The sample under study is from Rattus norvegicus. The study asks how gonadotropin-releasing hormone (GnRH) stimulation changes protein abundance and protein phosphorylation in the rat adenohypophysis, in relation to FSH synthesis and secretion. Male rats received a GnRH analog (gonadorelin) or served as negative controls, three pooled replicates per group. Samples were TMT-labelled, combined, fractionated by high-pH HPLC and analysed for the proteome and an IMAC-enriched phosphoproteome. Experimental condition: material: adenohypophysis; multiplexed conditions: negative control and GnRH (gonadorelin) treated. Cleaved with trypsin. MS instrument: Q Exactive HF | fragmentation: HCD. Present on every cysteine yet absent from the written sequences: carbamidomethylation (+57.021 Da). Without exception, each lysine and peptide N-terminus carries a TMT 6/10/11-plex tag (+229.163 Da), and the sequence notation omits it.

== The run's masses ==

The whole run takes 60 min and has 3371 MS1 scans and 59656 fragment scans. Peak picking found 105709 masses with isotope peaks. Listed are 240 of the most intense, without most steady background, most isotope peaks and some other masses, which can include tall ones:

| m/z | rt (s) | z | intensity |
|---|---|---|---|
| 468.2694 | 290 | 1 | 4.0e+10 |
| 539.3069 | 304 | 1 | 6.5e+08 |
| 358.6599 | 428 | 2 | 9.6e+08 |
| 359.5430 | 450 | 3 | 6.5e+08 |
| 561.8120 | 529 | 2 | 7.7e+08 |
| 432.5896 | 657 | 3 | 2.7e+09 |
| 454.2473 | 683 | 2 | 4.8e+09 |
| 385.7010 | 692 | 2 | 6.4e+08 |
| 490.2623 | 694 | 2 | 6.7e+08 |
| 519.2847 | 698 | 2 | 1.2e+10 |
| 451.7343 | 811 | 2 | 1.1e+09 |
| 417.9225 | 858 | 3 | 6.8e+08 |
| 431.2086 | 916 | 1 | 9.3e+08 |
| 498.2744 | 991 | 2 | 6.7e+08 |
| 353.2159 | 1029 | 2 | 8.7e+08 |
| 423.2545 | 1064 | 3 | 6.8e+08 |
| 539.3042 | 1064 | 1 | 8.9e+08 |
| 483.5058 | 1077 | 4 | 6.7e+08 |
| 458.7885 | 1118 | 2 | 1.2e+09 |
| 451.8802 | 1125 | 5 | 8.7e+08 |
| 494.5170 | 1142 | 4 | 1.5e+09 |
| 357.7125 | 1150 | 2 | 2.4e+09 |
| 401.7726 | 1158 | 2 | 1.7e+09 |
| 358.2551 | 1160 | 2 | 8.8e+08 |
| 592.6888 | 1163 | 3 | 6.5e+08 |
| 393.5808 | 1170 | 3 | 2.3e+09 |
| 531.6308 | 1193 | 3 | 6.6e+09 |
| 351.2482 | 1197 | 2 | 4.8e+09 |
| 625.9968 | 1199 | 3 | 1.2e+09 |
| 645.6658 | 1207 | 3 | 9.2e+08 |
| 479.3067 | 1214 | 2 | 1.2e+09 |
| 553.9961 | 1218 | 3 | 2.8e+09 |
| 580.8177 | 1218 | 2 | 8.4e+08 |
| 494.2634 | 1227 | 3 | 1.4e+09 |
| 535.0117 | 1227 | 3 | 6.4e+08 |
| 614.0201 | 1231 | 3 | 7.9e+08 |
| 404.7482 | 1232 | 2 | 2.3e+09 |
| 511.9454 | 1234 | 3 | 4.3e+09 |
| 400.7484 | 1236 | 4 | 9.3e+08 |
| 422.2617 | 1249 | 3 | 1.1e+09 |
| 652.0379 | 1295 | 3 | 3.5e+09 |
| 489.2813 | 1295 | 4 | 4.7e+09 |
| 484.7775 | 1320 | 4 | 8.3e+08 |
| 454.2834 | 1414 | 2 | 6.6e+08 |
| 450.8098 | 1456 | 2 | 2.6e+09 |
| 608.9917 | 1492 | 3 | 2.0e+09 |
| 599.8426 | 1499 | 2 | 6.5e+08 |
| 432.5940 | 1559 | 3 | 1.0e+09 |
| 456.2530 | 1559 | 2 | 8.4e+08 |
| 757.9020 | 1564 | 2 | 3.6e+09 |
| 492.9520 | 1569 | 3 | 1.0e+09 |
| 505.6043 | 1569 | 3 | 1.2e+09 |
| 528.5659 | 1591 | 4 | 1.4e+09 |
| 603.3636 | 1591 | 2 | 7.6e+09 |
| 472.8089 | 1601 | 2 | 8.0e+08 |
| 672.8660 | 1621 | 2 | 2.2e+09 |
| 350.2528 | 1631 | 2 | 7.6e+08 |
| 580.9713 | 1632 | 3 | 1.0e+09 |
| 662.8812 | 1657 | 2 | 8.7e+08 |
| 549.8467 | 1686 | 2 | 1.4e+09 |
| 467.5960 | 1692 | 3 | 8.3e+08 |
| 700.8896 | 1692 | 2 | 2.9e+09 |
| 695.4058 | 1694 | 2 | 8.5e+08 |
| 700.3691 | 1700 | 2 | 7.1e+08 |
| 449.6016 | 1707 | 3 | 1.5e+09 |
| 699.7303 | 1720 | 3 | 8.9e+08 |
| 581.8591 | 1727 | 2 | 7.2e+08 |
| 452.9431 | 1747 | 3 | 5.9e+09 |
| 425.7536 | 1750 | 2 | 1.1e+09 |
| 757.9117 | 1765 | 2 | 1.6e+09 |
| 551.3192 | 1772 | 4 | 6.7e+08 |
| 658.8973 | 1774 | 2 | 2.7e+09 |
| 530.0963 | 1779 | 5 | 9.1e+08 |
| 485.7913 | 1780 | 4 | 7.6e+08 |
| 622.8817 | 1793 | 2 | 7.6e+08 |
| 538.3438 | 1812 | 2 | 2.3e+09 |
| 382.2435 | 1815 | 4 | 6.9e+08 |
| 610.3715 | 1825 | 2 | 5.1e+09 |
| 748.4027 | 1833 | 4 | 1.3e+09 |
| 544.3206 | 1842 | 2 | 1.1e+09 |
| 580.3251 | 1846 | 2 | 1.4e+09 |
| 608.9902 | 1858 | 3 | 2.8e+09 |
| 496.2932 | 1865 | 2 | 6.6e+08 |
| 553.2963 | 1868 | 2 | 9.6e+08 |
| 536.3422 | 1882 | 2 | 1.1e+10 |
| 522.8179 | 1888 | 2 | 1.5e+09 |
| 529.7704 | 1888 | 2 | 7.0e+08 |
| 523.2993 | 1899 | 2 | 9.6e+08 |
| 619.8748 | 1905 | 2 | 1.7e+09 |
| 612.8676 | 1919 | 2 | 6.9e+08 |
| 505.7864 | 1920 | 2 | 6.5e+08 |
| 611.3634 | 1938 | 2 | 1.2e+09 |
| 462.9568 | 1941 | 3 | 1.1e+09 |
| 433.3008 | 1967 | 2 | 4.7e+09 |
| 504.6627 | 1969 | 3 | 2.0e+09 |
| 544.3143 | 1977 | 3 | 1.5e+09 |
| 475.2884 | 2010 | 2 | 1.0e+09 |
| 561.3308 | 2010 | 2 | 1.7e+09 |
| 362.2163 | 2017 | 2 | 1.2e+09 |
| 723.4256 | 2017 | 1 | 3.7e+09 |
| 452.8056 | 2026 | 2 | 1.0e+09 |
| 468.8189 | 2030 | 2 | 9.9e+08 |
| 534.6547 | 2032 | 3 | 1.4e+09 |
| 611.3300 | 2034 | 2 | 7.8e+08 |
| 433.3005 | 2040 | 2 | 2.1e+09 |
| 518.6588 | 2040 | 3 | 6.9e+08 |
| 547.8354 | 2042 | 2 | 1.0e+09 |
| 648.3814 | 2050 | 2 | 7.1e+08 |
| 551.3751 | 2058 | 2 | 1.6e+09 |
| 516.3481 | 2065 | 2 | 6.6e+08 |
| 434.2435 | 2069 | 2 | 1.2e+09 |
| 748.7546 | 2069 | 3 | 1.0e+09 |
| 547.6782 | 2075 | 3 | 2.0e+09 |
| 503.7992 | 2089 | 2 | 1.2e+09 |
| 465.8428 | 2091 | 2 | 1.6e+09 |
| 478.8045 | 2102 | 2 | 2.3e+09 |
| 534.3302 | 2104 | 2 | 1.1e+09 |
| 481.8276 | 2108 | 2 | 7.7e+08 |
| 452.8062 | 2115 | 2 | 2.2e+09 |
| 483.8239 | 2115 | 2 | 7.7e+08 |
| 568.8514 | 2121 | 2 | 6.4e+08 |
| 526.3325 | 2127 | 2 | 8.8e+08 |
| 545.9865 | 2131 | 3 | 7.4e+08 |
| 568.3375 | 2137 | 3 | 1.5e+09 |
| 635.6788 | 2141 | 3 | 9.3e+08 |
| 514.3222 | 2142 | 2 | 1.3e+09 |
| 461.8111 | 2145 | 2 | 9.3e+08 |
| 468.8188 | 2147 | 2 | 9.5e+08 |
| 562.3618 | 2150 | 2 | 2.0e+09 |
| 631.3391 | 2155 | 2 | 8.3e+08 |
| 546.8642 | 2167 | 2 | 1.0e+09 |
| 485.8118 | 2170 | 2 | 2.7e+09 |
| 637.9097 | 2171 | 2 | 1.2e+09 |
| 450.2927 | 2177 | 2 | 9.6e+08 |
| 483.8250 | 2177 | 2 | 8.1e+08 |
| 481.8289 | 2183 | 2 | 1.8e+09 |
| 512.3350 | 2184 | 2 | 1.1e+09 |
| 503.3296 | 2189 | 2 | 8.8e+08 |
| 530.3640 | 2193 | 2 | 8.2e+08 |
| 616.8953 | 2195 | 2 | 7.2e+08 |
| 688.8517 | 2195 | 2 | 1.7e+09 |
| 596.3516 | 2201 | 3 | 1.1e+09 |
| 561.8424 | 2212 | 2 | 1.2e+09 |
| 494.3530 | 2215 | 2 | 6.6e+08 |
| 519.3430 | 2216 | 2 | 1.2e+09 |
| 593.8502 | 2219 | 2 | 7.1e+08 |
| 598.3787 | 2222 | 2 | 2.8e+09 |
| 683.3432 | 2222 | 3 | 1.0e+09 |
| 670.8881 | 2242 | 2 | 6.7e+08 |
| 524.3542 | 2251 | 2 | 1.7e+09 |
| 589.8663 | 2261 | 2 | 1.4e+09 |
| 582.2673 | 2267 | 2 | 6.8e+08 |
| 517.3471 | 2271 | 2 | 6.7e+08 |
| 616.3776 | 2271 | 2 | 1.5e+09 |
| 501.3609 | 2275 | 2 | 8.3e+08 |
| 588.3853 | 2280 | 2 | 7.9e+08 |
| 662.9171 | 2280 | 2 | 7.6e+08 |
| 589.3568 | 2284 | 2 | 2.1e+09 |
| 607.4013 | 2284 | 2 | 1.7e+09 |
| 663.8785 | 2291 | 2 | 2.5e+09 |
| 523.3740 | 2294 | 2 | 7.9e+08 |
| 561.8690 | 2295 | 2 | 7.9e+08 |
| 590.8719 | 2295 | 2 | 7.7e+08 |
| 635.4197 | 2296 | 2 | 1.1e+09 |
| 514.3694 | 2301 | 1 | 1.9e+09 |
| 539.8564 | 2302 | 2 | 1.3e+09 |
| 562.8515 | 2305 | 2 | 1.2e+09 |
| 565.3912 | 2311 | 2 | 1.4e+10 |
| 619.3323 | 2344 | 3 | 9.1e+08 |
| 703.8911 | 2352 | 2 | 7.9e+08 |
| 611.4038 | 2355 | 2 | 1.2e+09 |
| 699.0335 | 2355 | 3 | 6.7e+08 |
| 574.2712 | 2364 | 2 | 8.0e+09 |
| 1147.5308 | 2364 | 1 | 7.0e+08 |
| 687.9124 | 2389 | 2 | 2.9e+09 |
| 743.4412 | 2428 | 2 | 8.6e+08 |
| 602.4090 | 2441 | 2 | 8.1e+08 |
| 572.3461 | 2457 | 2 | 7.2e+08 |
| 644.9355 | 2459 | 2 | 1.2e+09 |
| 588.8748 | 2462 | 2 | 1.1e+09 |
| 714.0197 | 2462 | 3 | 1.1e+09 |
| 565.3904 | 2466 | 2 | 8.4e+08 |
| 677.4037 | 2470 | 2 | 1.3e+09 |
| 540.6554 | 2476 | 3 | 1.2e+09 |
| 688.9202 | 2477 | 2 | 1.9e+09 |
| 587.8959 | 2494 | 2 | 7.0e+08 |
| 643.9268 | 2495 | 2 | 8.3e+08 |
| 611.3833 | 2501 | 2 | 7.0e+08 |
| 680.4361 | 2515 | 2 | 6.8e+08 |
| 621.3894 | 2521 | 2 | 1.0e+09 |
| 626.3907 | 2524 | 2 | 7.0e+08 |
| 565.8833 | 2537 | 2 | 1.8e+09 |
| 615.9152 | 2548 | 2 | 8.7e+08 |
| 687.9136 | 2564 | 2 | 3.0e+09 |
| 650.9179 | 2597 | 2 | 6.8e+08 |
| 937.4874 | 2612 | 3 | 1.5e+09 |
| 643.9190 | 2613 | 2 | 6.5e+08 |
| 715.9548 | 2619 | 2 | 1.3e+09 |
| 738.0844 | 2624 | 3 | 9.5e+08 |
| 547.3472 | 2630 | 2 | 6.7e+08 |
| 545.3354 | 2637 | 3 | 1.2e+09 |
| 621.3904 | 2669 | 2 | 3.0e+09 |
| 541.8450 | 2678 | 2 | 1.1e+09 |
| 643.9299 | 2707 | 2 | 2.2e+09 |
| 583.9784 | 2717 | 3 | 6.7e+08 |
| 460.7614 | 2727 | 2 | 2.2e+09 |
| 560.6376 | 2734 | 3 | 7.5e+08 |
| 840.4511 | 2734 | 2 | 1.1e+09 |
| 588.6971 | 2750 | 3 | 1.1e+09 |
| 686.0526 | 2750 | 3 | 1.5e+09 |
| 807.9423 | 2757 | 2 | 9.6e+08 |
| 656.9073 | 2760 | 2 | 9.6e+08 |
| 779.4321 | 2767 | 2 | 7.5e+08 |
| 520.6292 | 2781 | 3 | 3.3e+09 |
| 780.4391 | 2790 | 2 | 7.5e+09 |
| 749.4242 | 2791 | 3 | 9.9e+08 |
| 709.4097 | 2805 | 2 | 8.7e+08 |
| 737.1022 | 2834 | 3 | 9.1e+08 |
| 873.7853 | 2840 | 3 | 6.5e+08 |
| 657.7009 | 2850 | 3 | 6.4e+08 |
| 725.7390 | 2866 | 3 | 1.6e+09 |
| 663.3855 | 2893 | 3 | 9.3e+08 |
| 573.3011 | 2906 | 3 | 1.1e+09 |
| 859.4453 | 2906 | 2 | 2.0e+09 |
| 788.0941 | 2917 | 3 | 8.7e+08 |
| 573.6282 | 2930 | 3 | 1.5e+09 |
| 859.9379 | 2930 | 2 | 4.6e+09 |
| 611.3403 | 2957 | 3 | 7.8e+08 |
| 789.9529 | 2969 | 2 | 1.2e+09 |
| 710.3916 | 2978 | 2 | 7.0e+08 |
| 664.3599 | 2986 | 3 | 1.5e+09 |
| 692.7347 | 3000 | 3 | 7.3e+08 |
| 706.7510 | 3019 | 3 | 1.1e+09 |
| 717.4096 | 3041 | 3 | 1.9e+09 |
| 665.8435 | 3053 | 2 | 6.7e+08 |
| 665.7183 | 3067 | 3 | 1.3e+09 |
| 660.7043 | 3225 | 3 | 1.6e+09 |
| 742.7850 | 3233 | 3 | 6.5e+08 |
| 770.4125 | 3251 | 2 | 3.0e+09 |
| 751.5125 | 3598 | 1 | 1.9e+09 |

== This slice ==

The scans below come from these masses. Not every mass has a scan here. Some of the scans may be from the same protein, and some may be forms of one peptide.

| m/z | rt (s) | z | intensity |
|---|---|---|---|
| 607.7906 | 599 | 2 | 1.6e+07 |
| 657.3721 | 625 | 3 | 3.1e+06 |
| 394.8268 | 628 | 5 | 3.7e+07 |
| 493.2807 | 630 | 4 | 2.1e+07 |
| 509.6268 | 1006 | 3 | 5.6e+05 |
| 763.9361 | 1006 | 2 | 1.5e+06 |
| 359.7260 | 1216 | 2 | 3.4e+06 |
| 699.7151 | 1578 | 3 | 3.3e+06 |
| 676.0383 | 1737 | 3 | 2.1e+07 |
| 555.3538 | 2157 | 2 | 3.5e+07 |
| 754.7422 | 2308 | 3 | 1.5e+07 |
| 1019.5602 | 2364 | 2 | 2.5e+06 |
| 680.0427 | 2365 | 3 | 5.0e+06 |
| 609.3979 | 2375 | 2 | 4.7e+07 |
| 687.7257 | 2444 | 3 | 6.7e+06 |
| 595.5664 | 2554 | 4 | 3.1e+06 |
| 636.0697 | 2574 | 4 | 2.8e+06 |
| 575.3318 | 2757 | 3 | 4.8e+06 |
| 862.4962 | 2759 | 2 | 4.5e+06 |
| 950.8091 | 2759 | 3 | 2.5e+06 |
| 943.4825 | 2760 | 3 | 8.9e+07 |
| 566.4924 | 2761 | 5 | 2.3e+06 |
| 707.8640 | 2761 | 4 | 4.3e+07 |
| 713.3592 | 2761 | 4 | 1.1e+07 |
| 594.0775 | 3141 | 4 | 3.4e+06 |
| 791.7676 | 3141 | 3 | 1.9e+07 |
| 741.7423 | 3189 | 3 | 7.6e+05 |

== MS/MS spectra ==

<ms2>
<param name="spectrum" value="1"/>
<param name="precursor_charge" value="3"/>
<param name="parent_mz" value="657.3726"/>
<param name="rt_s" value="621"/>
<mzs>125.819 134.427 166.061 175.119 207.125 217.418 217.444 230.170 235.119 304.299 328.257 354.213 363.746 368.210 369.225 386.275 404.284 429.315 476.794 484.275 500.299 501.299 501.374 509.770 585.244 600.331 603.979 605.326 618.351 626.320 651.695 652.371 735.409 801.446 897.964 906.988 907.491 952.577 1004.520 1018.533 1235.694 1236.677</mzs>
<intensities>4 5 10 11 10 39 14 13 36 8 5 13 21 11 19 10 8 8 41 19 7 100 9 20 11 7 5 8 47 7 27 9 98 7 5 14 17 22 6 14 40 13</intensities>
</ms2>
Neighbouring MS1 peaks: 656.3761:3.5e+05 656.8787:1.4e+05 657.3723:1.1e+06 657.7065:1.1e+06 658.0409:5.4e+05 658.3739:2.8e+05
Ranked matches:
1) RDPHPGEPEKPPR, very strong, 99%
Protein: Myelin expression factor 2 (Myef2, A0A0G2K402)
Annotated peaks: 175.119 = y1, 207.125 = internal PH-28, 230.170 = intact tag, 235.119 = internal PH, 363.746 = y4^2, 368.210 = b4^2, 369.225 = y3, 386.275 = b1, 476.794 = y6^2, 484.275 = b2-17, 501.299 = b2, 509.770 = b7^2, 618.351 = y9^2, 651.695 = parent-17^3, 735.409 = b4, 801.446 = b10^2, 952.577 = y6, 1018.533 = b7, 1235.694 = y9

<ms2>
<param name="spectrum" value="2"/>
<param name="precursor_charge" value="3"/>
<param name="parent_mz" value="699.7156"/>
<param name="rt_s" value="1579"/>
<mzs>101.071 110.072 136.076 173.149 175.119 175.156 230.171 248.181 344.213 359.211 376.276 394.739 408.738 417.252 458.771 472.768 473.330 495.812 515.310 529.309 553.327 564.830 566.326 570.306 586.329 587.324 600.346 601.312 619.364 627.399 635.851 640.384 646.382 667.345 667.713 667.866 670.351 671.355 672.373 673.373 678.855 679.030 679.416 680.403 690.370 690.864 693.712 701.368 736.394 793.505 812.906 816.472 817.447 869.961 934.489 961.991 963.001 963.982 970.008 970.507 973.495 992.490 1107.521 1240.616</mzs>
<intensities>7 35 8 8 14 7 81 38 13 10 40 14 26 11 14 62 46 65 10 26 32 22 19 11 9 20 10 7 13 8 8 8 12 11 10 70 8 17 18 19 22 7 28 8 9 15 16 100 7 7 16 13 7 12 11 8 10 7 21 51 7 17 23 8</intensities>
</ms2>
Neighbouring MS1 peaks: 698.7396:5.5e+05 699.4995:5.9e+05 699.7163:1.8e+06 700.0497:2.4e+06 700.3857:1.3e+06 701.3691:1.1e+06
Ranked matches:
1) ENQYLDDCKPK, very strong, 99%
Protein: Mediator complex subunit 12 (Med12, A0A096MKF8)
Annotated peaks: 101.071 = immonium Q, 136.076 = immonium Y, 230.171 = intact tag, 359.211 = b1, 376.276 = y1, 473.330 = y2, 495.812 = y4^2, 553.327 = y5^2, 601.312 = b3, 693.712 = parent-18^3, 812.906 = b9^2, 869.961 = y10^2, 992.490 = b6, 1107.521 = b7

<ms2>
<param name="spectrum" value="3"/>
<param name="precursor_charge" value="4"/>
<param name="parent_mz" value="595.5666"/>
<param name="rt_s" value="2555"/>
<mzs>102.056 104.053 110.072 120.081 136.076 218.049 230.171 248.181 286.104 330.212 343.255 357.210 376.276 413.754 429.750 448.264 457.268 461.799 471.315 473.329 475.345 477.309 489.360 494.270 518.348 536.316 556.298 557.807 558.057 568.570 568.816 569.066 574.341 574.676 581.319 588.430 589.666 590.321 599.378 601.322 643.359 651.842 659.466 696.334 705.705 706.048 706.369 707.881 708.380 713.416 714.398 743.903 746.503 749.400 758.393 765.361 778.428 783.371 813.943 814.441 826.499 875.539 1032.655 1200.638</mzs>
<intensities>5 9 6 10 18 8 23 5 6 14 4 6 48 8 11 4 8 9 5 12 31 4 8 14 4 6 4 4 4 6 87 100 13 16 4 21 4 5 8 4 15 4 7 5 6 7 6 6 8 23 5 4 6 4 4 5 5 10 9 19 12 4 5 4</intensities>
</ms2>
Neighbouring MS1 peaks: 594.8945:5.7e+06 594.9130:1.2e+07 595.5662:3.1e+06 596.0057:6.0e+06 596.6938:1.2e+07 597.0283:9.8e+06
Ranked matches: no confident match

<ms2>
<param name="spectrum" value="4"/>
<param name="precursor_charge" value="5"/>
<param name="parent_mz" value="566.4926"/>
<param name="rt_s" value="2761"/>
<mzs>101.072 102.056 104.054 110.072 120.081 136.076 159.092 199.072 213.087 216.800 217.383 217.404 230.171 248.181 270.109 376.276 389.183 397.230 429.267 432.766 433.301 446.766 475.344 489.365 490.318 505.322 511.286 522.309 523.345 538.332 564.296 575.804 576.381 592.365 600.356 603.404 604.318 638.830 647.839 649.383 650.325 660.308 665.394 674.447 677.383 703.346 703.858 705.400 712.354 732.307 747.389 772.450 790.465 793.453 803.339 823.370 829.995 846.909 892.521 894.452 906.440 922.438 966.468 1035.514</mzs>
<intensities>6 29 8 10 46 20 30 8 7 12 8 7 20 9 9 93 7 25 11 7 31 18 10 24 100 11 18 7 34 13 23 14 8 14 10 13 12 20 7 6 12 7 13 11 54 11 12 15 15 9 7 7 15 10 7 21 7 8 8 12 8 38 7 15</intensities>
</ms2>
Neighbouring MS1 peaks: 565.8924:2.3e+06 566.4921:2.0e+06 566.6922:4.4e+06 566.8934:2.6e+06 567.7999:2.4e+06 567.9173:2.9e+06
Ranked matches:
1) AQHVQVEEGSEPDGFWEALGGK, very strong, 99%
Protein: Gelsolin (Gsn, Q68FP1)
Annotated peaks: 101.072 = immonium Q, 102.056 = immonium E, 110.072 = immonium H, 120.081 = immonium F, 159.092 = immonium W, 213.087 = internal PD, 230.171 = intact tag, 270.109 = internal PDG, 376.276 = y1, 397.230 = b5^2, 429.267 = b2, 433.301 = y2, 446.766 = b6^2, 490.318 = y3, 511.286 = b7^2, 538.332 = a3, 575.804 = b8^2, 603.404 = y4, 604.318 = b9^2, 638.830 = b10-18^2, 647.839 = b10^2, 665.394 = b4, 674.447 = y5, 703.346 = b11-18^2, 712.354 = b11^2, 793.453 = b5, 846.909 = b14^2, 892.521 = b6

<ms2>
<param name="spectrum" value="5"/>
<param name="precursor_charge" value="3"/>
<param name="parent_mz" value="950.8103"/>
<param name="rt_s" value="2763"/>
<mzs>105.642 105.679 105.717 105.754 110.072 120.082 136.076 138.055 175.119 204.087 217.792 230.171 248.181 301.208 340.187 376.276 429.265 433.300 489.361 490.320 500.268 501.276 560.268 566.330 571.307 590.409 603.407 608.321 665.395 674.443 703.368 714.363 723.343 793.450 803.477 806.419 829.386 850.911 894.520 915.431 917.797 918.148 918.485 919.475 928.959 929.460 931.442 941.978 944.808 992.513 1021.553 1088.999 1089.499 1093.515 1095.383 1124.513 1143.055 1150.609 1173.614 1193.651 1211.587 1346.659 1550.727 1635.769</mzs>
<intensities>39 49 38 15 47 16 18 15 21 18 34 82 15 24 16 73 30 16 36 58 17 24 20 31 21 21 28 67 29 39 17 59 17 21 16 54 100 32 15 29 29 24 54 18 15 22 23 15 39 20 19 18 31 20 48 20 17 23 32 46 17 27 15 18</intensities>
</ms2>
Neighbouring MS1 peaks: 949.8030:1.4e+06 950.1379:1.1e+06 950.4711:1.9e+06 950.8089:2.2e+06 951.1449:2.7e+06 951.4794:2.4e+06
Compared with scan 4, this peptide measures about 21.98 Da heavier. The peaks in common include that scan's b2, b4, b5, y1, y2, y3, y4 and y5.
Ranked matches:
1) AQHVQVEEGSEPDGFWEALGGK plus a sodium ion in place of a proton (+21.982 Da), site not determined, strong, 90%
Protein: Gelsolin (Gsn, Q68FP1)
Annotated peaks: 110.072 = immonium H, 120.082 = immonium F, 230.171 = intact tag, 301.208 = b1, 376.276 = y1, 429.265 = b2, 433.300 = y2, 490.320 = y3, 566.330 = b3, 603.407 = y4, 665.395 = b4, 674.443 = y5, 714.363 = y11^2, 793.450 = b5, 803.477 = y6, 829.386 = b13^2, 850.911 = y14^2, 915.431 = y15^2, 931.442 = b15^2, 944.808 = parent-18^3, 1021.553 = b7, 1088.999 = b17^2, 1089.499 = b17^2 13C, 1093.515 = y18^2, 1124.513 = b18^2, 1143.055 = y19^2, 1150.609 = b8, 1193.651 = y9, 1211.587 = y20^2

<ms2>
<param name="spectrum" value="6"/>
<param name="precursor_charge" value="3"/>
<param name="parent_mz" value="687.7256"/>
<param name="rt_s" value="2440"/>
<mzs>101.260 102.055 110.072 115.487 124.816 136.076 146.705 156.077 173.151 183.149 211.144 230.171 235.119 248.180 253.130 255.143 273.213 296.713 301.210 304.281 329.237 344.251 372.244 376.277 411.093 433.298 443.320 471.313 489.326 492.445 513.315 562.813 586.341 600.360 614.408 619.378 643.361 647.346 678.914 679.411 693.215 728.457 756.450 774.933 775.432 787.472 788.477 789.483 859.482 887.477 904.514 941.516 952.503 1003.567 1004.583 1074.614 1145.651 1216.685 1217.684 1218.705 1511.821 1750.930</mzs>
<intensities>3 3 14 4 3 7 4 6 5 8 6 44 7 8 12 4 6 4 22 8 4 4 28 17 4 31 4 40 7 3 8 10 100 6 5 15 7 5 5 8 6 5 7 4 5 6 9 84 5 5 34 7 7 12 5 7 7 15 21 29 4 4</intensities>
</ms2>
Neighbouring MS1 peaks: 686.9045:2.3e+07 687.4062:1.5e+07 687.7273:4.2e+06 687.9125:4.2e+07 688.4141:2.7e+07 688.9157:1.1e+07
Ranked matches: none found

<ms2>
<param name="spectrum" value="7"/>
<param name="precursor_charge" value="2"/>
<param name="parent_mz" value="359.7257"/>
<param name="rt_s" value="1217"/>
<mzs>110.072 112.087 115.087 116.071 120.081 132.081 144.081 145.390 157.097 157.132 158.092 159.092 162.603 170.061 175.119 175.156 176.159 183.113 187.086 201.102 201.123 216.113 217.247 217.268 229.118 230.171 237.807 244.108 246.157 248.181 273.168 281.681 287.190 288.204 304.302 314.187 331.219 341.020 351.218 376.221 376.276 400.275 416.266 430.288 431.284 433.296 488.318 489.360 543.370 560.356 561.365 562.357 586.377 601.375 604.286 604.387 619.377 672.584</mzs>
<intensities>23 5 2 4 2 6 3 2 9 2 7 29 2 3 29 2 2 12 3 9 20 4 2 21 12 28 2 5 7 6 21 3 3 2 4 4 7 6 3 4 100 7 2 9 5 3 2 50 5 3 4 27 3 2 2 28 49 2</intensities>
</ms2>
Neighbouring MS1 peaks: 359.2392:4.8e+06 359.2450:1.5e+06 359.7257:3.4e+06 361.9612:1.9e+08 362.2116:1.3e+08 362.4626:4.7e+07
Ranked matches: unknown

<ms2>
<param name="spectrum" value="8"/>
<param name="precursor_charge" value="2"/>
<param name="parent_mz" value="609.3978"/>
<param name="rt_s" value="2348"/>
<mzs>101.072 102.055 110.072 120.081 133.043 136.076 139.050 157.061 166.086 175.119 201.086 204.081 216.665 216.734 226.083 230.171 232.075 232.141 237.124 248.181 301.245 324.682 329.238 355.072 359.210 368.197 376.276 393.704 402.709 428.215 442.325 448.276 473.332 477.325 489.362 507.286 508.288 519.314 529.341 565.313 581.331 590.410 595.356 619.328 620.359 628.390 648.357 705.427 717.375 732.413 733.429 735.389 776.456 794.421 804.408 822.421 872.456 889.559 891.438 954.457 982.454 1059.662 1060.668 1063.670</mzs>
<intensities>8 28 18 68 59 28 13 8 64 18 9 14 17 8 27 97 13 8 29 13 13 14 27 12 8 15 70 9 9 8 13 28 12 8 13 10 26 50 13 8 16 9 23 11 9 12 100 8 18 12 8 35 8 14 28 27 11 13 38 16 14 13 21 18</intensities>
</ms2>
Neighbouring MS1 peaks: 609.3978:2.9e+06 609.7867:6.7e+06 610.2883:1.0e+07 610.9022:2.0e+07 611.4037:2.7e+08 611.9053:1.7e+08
Ranked matches:
1) VLADITK, strong, 90%
Protein: RAS protein activator like 2 (Rasal2, A0A8I6ABU3)
Annotated peaks: 230.171 = intact tag, 301.245 = a1, 329.238 = b1, 376.276 = y1, 442.325 = b2, 477.325 = y2, 590.410 = y3, 628.390 = b4, 889.559 = y6

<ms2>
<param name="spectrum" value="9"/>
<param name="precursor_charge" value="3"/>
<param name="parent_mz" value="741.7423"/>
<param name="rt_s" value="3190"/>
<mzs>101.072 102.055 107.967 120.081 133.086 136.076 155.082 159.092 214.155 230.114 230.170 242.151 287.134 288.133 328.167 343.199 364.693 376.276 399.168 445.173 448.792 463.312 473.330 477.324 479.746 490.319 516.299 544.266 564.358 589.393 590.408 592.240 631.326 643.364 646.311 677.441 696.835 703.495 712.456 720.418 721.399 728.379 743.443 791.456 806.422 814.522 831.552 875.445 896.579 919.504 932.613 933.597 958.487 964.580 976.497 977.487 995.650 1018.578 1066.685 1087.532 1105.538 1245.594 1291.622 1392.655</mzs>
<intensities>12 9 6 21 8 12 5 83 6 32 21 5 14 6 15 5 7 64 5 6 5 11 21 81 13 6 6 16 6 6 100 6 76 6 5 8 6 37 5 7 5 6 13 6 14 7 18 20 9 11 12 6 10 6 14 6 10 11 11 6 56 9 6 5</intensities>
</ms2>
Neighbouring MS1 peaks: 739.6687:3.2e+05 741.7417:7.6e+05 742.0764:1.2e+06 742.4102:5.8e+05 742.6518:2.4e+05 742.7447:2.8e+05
Ranked matches:
1) NTADPFTEWTQIITK, very strong, 99%
Protein: Mediator complex subunit 12 (Med12, A0A096MKF8)
Annotated peaks: 101.072 = immonium Q, 102.055 = immonium E, 120.081 = immonium F, 159.092 = immonium W, 214.155 = internal QI-28, 230.114 = internal TQ, 230.170 = intact tag, 242.151 = internal QI, 288.133 = internal WT, 343.199 = internal TQI, 376.276 = y1, 477.324 = y2, 516.299 = b3, 590.408 = y3, 631.326 = b4, 703.495 = y4, 728.379 = b5, 814.522 = y5-17, 831.552 = y5, 875.445 = b6, 958.487 = b7-18, 976.497 = b7, 1087.532 = b8-18, 1105.538 = b8, 1291.622 = b9, 1392.655 = b10

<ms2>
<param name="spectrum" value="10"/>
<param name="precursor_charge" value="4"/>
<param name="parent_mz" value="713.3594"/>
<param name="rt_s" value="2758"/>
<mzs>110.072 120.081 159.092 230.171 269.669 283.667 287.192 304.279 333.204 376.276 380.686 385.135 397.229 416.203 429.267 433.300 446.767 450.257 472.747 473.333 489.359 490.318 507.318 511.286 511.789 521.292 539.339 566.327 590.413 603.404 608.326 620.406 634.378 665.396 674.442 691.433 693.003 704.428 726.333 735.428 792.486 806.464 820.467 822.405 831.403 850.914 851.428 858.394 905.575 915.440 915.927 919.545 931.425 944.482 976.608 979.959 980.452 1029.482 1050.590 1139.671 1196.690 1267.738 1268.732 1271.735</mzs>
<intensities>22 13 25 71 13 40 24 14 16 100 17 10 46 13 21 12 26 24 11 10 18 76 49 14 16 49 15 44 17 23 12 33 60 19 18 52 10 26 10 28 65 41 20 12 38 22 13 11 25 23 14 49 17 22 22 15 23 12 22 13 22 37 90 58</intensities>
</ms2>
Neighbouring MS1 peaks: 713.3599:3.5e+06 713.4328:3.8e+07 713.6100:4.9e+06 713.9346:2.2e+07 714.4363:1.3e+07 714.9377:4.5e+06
The same neutral mass as scan 5, in a different charge state and at about the same time. A modification may sit on another residue here, which would move the fragments between the two sites. Shared peaks include that scan's b15^2, y1, y2, y3, y4, y5, y14^2 and y15^2.
Ranked matches:
1) AQHVQVEEGSEPDGFWEALGGK and a sodium ion in place of a proton (+21.982 Da), position not fixed by the fragments, strong, 90%
Protein: Gelsolin (Gsn, Q68FP1)
Annotated peaks: 110.072 = immonium H, 120.081 = immonium F, 159.092 = immonium W, 230.171 = intact tag, 283.667 = b3^2, 333.204 = b4^2, 376.276 = y1, 397.229 = b5^2, 429.267 = b2, 433.300 = y2, 446.767 = b6^2, 490.318 = y3, 511.286 = b7^2, 511.789 = b7^2 13C, 566.327 = b3, 603.404 = y4, 665.396 = b4, 674.442 = y5, 822.405 = y13^2, 850.914 = y14^2, 915.440 = y15^2, 931.425 = b15^2, 979.959 = y16^2, 980.452 = y16^2 13C, 1029.482 = y17^2

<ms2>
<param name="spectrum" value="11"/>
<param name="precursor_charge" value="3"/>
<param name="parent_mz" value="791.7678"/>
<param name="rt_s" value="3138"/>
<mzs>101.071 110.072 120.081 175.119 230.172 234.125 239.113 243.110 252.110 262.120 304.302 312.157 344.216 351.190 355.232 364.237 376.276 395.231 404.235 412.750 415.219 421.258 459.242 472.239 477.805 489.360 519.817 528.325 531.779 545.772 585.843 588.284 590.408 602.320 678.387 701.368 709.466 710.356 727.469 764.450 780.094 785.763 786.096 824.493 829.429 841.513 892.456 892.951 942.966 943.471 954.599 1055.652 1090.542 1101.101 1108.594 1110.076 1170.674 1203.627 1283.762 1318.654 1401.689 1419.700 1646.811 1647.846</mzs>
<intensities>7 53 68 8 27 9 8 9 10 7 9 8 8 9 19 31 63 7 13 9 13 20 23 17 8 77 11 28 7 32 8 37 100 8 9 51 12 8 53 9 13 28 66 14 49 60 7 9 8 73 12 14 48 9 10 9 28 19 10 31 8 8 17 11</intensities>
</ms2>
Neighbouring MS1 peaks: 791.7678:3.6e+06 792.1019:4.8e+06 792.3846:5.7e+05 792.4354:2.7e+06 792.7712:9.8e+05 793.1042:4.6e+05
Ranked matches:
1) NDEIQNFIDTLNHTLK, very strong, 99%
Protein: Fibronectin type III and SPRY domain containing 1-like (Fsd1l, A0A0G2JZ60)
Annotated peaks: 101.071 = immonium Q, 110.072 = immonium H, 120.081 = immonium F, 230.172 = intact tag, 234.125 = internal NF-28, 239.113 = internal HT, 243.110 = internal QN, 252.110 = internal NH, 262.120 = internal NF, 344.216 = b1, 355.232 = y4-18^2, 364.237 = y4^2, 376.276 = y1, 412.750 = y5-17^2, 421.258 = y5^2, 459.242 = b2, 477.805 = y6^2, 489.360 = y2, 519.817 = y7-17^2, 528.325 = y7^2, 585.843 = y8^2, 588.284 = b3, 590.408 = y3, 701.368 = b4, 709.466 = y4-18, 727.469 = y4, 785.763 = parent-18^3, 786.096 = parent-17^3, 824.493 = y5-17, 829.429 = b5, 841.513 = y5, 892.456 = b13^2, 892.951 = b13^2 13C, 942.966 = b14^2, 943.471 = b6, 954.599 = y6, 1055.652 = y7, 1090.542 = b7, 1170.674 = y8, 1203.627 = b8, 1283.762 = y9, 1318.654 = b9, 1401.689 = b10-18, 1419.700 = b10, 1646.811 = b12

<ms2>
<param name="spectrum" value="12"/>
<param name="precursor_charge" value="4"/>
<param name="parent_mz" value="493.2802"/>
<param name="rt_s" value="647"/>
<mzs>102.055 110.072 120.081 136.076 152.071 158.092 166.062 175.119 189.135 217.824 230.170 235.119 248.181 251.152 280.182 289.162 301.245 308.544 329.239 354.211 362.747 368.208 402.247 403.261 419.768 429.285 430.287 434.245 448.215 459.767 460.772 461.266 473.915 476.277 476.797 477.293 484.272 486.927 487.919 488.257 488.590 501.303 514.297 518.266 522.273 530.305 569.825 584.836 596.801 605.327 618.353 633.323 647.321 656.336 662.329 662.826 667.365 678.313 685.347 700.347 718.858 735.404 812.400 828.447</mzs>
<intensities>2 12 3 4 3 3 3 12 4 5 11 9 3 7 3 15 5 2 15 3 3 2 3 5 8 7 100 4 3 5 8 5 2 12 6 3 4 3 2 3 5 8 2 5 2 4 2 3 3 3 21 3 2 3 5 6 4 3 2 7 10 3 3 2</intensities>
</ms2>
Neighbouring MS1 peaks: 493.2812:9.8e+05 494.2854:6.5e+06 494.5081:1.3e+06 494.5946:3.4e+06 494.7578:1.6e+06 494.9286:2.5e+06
Same neutral mass as scan 1, at another charge and at about the same time. Recurring here: scan 1's b2, b4, b4^2, y1, y6^2 and y9^2.
Ranked matches:
1) RDPHPGEPEKPPR, strong, 90%
Protein: Myelin expression factor 2 (Myef2, A0A0G2K402)
Annotated peaks: 102.055 = immonium E, 110.072 = immonium H, 158.092 = y1-17, 175.119 = y1, 230.170 = intact tag, 251.152 = b2^2, 368.208 = b4^2, 476.797 = y6^2, 484.272 = b2-17, 501.303 = b2, 569.825 = y8^2, 618.353 = y9^2, 735.404 = b4

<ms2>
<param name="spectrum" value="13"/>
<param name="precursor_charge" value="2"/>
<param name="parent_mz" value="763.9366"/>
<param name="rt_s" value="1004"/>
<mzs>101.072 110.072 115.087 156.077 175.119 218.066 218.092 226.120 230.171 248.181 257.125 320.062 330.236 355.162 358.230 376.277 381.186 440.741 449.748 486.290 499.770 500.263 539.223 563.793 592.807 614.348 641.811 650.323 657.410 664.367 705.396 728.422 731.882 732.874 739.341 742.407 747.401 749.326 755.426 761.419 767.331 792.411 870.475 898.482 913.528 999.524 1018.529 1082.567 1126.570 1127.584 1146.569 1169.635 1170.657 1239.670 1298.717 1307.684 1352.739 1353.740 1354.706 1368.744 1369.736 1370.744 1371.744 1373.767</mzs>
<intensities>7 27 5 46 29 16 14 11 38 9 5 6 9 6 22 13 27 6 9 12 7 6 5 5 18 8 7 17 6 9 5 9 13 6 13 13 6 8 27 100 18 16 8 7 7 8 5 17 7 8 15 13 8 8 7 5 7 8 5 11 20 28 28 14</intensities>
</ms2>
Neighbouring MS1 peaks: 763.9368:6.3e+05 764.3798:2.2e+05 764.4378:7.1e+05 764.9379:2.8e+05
Ranked matches:
1) QQQQQQQILR, very strong, 99%
Protein: Mediator complex subunit 12 (Med12, A0A096MKF8)
Annotated peaks: 101.072 = immonium Q, 175.119 = y1, 230.171 = intact tag, 330.236 = a1, 358.230 = b1, 486.290 = b2, 614.348 = b3, 657.410 = y5, 742.407 = b4, 755.426 = parent-17^2, 870.475 = b5, 913.528 = y7, 1126.570 = b7, 1169.635 = y9, 1239.670 = b8, 1352.739 = b9, 1353.740 = b9 13C

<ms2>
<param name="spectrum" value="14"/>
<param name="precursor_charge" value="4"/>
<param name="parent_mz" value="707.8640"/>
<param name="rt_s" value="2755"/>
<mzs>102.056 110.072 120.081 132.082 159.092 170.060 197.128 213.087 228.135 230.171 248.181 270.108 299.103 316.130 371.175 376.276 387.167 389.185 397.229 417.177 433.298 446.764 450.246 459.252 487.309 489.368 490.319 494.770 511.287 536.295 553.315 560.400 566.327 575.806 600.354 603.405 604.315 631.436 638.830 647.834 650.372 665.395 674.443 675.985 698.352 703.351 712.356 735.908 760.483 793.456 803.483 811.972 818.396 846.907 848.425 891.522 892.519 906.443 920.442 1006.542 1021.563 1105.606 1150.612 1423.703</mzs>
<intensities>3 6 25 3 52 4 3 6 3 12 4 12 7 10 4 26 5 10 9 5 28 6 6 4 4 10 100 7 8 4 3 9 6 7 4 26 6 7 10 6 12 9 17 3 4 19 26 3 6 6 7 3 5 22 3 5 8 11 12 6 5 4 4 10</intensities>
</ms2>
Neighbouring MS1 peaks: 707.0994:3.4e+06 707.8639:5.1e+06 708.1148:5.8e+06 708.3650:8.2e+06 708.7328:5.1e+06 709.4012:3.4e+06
The same neutral mass as scan 4, at another charge and at about the same time. Recurring here: scan 4's b10^2, b11^2, b14^2, y1, y2, y3, y4 and y5.
Ranked matches:
1) AQHVQVEEGSEPDGFWEALGGK, very strong, 99%
Protein: Gelsolin (Gsn, Q68FP1)
Annotated peaks: 102.056 = immonium E, 110.072 = immonium H, 120.081 = immonium F, 159.092 = immonium W, 213.087 = internal PD, 228.135 = internal VQ, 230.171 = intact tag, 270.108 = internal PDG, 316.130 = internal WE, 376.276 = y1, 387.167 = internal WEA, 397.229 = b5^2, 417.177 = internal PDGF, 433.298 = y2, 446.764 = b6^2, 490.319 = y3, 511.287 = b7^2, 566.327 = b3, 575.806 = b8^2, 603.405 = y4, 604.315 = b9^2, 638.830 = b10-18^2, 647.834 = b10^2, 665.395 = b4, 674.443 = y5, 712.356 = b11^2, 793.456 = b5, 803.483 = y6, 818.396 = b13^2, 846.907 = b14^2, 892.519 = b6, 920.442 = b15^2, 1021.563 = b7, 1150.612 = b8, 1423.703 = b11

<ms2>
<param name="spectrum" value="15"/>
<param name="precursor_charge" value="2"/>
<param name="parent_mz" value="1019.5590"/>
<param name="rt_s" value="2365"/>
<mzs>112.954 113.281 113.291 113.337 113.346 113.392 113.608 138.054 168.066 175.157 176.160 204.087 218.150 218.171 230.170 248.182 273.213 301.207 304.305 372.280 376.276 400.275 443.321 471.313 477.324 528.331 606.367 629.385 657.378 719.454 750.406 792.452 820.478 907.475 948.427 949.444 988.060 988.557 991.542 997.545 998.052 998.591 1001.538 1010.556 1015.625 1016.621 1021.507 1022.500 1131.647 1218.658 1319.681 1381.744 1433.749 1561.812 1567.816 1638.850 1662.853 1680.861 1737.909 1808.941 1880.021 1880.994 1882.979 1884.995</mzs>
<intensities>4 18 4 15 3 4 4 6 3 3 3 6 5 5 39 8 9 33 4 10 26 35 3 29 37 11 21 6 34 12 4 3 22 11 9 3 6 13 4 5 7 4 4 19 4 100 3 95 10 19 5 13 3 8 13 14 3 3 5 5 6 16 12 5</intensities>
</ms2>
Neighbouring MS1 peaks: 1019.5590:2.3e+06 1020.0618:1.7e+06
Ranked matches:
1) AVAGEYSDPVTLETK, very strong, 99%
Protein: Fibronectin type III and SPRY domain containing 1-like (Fsd1l, A0A0G2JZ60)
Annotated peaks: 230.170 = intact tag, 273.213 = a1, 301.207 = b1, 372.280 = a2, 376.276 = y1, 400.275 = b2, 443.321 = a3, 471.313 = b3, 477.324 = y2, 528.331 = b4, 606.367 = y3, 629.385 = a5, 657.378 = b5, 719.454 = y4, 907.475 = b7, 1010.556 = parent-18^2, 1016.621 = y7, 1022.500 = b8, 1131.647 = y8, 1319.681 = b11, 1381.744 = y10, 1561.812 = b13, 1567.816 = y12, 1638.850 = y13, 1662.853 = b14, 1737.909 = y14

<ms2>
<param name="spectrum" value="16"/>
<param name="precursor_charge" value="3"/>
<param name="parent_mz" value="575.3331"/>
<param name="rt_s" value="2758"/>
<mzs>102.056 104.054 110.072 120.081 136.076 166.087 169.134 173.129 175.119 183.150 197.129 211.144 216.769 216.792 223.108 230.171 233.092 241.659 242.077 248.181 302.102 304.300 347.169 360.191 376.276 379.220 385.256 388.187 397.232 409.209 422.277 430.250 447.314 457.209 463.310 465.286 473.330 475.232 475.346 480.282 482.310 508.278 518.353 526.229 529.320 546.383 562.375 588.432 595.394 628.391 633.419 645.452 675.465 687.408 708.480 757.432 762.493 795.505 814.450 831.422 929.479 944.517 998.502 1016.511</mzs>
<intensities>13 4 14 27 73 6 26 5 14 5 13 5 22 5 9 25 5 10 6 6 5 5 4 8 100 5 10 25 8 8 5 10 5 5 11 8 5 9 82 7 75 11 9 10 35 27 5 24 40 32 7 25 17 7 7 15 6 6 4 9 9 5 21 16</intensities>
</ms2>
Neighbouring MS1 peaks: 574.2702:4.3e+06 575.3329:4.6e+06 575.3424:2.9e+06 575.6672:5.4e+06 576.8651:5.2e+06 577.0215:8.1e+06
Ranked matches:
1) EAVVEGDSILPPLR, very strong, 99%
Protein: Zinc finger CCCH-type with G patch domain-containing protein (Zgpat, Q5PPF5)
Annotated peaks: 102.056 = immonium E, 175.119 = y1, 230.171 = intact tag, 241.659 = y4^2, 302.102 = internal EGD, 385.256 = y3, 430.250 = b2, 465.286 = y4-17, 482.310 = y4, 529.320 = b3, 595.394 = y5, 628.391 = b4, 708.480 = y6, 757.432 = b5, 795.505 = y7, 814.450 = b6, 929.479 = b7, 998.502 = b8-18, 1016.511 = b8

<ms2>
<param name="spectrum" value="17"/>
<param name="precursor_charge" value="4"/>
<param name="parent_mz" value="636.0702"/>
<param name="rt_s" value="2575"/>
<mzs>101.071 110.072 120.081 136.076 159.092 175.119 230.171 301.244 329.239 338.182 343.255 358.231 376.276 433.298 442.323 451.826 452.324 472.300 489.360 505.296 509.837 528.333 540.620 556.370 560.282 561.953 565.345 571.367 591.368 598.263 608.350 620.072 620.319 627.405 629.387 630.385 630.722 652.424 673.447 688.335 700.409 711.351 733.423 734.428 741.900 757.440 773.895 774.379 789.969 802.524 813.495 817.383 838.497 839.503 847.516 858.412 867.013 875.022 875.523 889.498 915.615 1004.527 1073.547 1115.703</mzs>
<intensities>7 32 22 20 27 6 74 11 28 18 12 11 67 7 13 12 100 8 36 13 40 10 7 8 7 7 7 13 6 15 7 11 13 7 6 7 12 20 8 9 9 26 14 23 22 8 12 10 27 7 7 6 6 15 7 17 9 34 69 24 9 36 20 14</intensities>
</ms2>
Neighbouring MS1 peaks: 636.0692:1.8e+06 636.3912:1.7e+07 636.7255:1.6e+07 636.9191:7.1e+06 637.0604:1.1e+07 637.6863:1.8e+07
Ranked matches:
1) M(ox)PEEDNKIDHFIMEYR, strong, 90%
Protein: Fibronectin type III and SPRY domain containing 1-like (Fsd1l, A0A0G2JZ60)
Annotated peaks: 110.072 = immonium H, 120.081 = immonium F, 136.076 = immonium Y, 175.119 = y1, 230.171 = intact tag, 338.182 = y2, 561.953 = b10^3, 598.263 = y4, 620.072 = parent-64^4, 620.319 = parent-64^4 13C, 711.351 = y5, 773.895 = b9^2, 858.412 = y6

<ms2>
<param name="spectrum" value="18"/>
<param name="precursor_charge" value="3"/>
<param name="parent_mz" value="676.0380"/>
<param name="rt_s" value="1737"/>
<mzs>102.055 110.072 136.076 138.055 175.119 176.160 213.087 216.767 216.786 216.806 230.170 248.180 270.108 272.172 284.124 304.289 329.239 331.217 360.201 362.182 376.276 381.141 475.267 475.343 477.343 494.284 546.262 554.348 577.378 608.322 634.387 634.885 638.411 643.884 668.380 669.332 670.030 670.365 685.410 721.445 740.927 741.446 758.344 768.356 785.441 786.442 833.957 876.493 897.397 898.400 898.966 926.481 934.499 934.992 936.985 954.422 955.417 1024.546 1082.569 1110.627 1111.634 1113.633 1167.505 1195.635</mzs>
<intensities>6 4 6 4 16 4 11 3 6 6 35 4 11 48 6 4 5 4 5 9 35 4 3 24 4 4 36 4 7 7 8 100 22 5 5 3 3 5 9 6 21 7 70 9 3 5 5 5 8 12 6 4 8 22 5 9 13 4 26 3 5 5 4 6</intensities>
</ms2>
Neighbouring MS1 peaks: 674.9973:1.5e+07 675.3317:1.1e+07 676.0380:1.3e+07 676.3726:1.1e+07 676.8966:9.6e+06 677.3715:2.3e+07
Ranked matches:
1) PLNIKEDPDGENAR, moderate, 65%
2) another sequence or form, very weak, 35%
Protein: Myelin expression factor 2 (Myef2, A0A0G2K402), if the peptide is right
Annotated peaks: 102.055 = immonium E, 175.119 = y1, 230.170 = intact tag, 270.108 = internal PDG, 360.201 = y3, 546.262 = y5, 554.348 = b3, 577.378 = b6^2, 634.885 = b7^2, 670.030 = parent-18^3, 670.365 = parent-17^3, 740.927 = b9^2, 758.344 = y7, 833.957 = b11^2, 926.481 = b13^2

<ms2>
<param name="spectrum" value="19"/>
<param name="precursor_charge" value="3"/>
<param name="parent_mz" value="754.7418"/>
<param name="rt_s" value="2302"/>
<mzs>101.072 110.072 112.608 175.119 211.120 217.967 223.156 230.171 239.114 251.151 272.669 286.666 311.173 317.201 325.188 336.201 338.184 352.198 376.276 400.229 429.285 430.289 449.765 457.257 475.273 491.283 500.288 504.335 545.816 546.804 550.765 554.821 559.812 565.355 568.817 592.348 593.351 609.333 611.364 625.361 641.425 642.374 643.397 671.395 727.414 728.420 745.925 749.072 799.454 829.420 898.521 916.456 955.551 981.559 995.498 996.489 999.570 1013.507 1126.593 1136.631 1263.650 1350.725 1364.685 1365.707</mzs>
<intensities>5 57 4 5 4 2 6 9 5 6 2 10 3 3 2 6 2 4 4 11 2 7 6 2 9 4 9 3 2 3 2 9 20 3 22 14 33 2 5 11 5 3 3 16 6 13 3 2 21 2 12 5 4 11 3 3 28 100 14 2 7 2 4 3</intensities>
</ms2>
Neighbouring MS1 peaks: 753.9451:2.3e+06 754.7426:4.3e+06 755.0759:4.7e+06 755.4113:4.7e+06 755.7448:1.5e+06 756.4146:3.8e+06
Ranked matches:
1) GTSPVQVTHLPSGYGLTYR, very strong, 99%
Protein: Protein delta homolog 1 (Dlk1, O70534)
Annotated peaks: 101.072 = immonium Q, 110.072 = immonium H, 175.119 = y1, 211.120 = internal TH-28, 223.156 = internal HL-28, 230.171 = intact tag, 239.114 = internal TH, 251.151 = internal HL, 325.188 = internal PVQ, 338.184 = y2, 352.198 = internal THL, 457.257 = b3-18, 475.273 = b3, 559.812 = b9-18^2, 568.817 = b9^2, 609.333 = y5, 625.361 = b10^2, 643.397 = a5, 671.395 = b5, 749.072 = parent-17^3, 799.454 = b6, 829.420 = y7, 898.521 = b7, 916.456 = y8, 981.559 = b8-18, 995.498 = y9-18, 996.489 = y9-17, 999.570 = b8, 1013.507 = y9, 1126.593 = y10, 1136.631 = b9, 1263.650 = y11

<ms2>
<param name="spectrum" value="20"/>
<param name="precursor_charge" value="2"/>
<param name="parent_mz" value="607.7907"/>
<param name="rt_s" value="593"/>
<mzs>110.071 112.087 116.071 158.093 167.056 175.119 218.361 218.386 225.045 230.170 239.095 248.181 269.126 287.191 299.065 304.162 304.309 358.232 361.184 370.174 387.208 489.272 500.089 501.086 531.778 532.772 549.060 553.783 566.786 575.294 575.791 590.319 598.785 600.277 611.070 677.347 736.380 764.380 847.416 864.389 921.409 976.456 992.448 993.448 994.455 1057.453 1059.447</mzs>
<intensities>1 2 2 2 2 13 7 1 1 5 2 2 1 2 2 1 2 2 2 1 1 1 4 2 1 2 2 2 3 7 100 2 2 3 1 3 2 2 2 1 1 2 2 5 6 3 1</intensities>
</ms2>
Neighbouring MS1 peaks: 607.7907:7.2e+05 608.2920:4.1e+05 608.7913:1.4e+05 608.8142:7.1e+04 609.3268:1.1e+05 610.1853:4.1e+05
Ranked matches:
1) GAMTSSM(ox)ER, strong, 90%
Protein: Myelin expression factor 2 (Myef2, A0A0G2K402)
Annotated peaks: 112.087 = immonium R-17, 158.093 = y1-17, 175.119 = y1, 230.170 = intact tag, 287.191 = b1, 304.162 = y2, 358.232 = b2, 489.272 = b3, 575.791 = parent-64^2, 590.319 = b4, 598.785 = parent-18^2, 677.347 = b5, 764.380 = b6, 847.416 = b7-64, 864.389 = y8-64

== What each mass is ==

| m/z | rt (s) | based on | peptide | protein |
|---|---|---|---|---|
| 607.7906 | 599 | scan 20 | GAMTSSM(ox)ER | Myef2 |
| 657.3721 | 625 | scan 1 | RDPHPGEPEKPPR | Myef2 |
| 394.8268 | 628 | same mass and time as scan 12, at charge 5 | RDPHPGEPEKPPR | Myef2 |
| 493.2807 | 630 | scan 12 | RDPHPGEPEKPPR | Myef2 |
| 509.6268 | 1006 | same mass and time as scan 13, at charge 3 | QQQQQQQILR | Med12 |
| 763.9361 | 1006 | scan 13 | QQQQQQQILR | Med12 |
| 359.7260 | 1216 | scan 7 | not assigned | - |
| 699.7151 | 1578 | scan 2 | ENQYLDDCKPK | Med12 |
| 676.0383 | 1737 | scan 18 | PLNIKEDPDGENAR (uncertain) | Myef2, if the peptide is right |
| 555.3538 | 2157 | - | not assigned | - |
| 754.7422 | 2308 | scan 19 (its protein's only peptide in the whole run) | GTSPVQVTHLPSGYGLTYR | Dlk1 (rests on one peptide) |
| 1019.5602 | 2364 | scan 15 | AVAGEYSDPVTLETK | Fsd1l |
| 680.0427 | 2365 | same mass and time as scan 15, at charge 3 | AVAGEYSDPVTLETK | Fsd1l |
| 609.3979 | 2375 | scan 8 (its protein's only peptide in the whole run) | VLADITK | Rasal2 (rests on one peptide) |
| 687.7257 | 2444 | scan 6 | not assigned | - |
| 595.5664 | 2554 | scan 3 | not assigned | - |
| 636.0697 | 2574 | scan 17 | M(ox)PEEDNKIDHFIMEYR | Fsd1l |
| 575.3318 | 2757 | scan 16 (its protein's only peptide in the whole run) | EAVVEGDSILPPLR | Zgpat (rests on one peptide) |
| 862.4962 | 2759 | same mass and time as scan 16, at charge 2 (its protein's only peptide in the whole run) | EAVVEGDSILPPLR | Zgpat (rests on one peptide) |
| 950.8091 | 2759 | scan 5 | AQHVQVEEGSEPDGFWEALGGK and a sodium ion in place of a proton (+21.982 Da), position not fixed by the fragments | Gsn |
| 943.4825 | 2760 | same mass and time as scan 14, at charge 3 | AQHVQVEEGSEPDGFWEALGGK | Gsn |
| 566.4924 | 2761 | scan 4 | AQHVQVEEGSEPDGFWEALGGK | Gsn |
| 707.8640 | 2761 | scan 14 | AQHVQVEEGSEPDGFWEALGGK | Gsn |
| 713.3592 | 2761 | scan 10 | AQHVQVEEGSEPDGFWEALGGK plus a sodium ion in place of a proton (+21.982 Da), site not determined | Gsn |
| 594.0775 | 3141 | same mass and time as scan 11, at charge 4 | NDEIQNFIDTLNHTLK | Fsd1l |
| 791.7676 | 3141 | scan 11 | NDEIQNFIDTLNHTLK | Fsd1l |
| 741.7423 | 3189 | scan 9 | NTADPFTEWTQIITK | Med12 |

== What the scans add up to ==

- Scans 1, 12 and 20: 2 peptides of Myelin expression factor 2 (Myef2, A0A0G2K402). These scans cover residues 25-37 and 398-406 of its 591 residues. Scan 18 may belong here too.
- Scans 2, 9 and 13: 3 peptides of Mediator complex subunit 12 (Med12, A0A096MKF8). These scans cover residues 179-193, 1517-1527 and 2092-2101 of its 2190 residues.
- Scans 11, 15 and 17: 3 peptides of Fibronectin type III and SPRY domain containing 1-like (Fsd1l, A0A0G2JZ60). These scans cover residues 19-34, 188-203 and 252-266 of its 508 residues.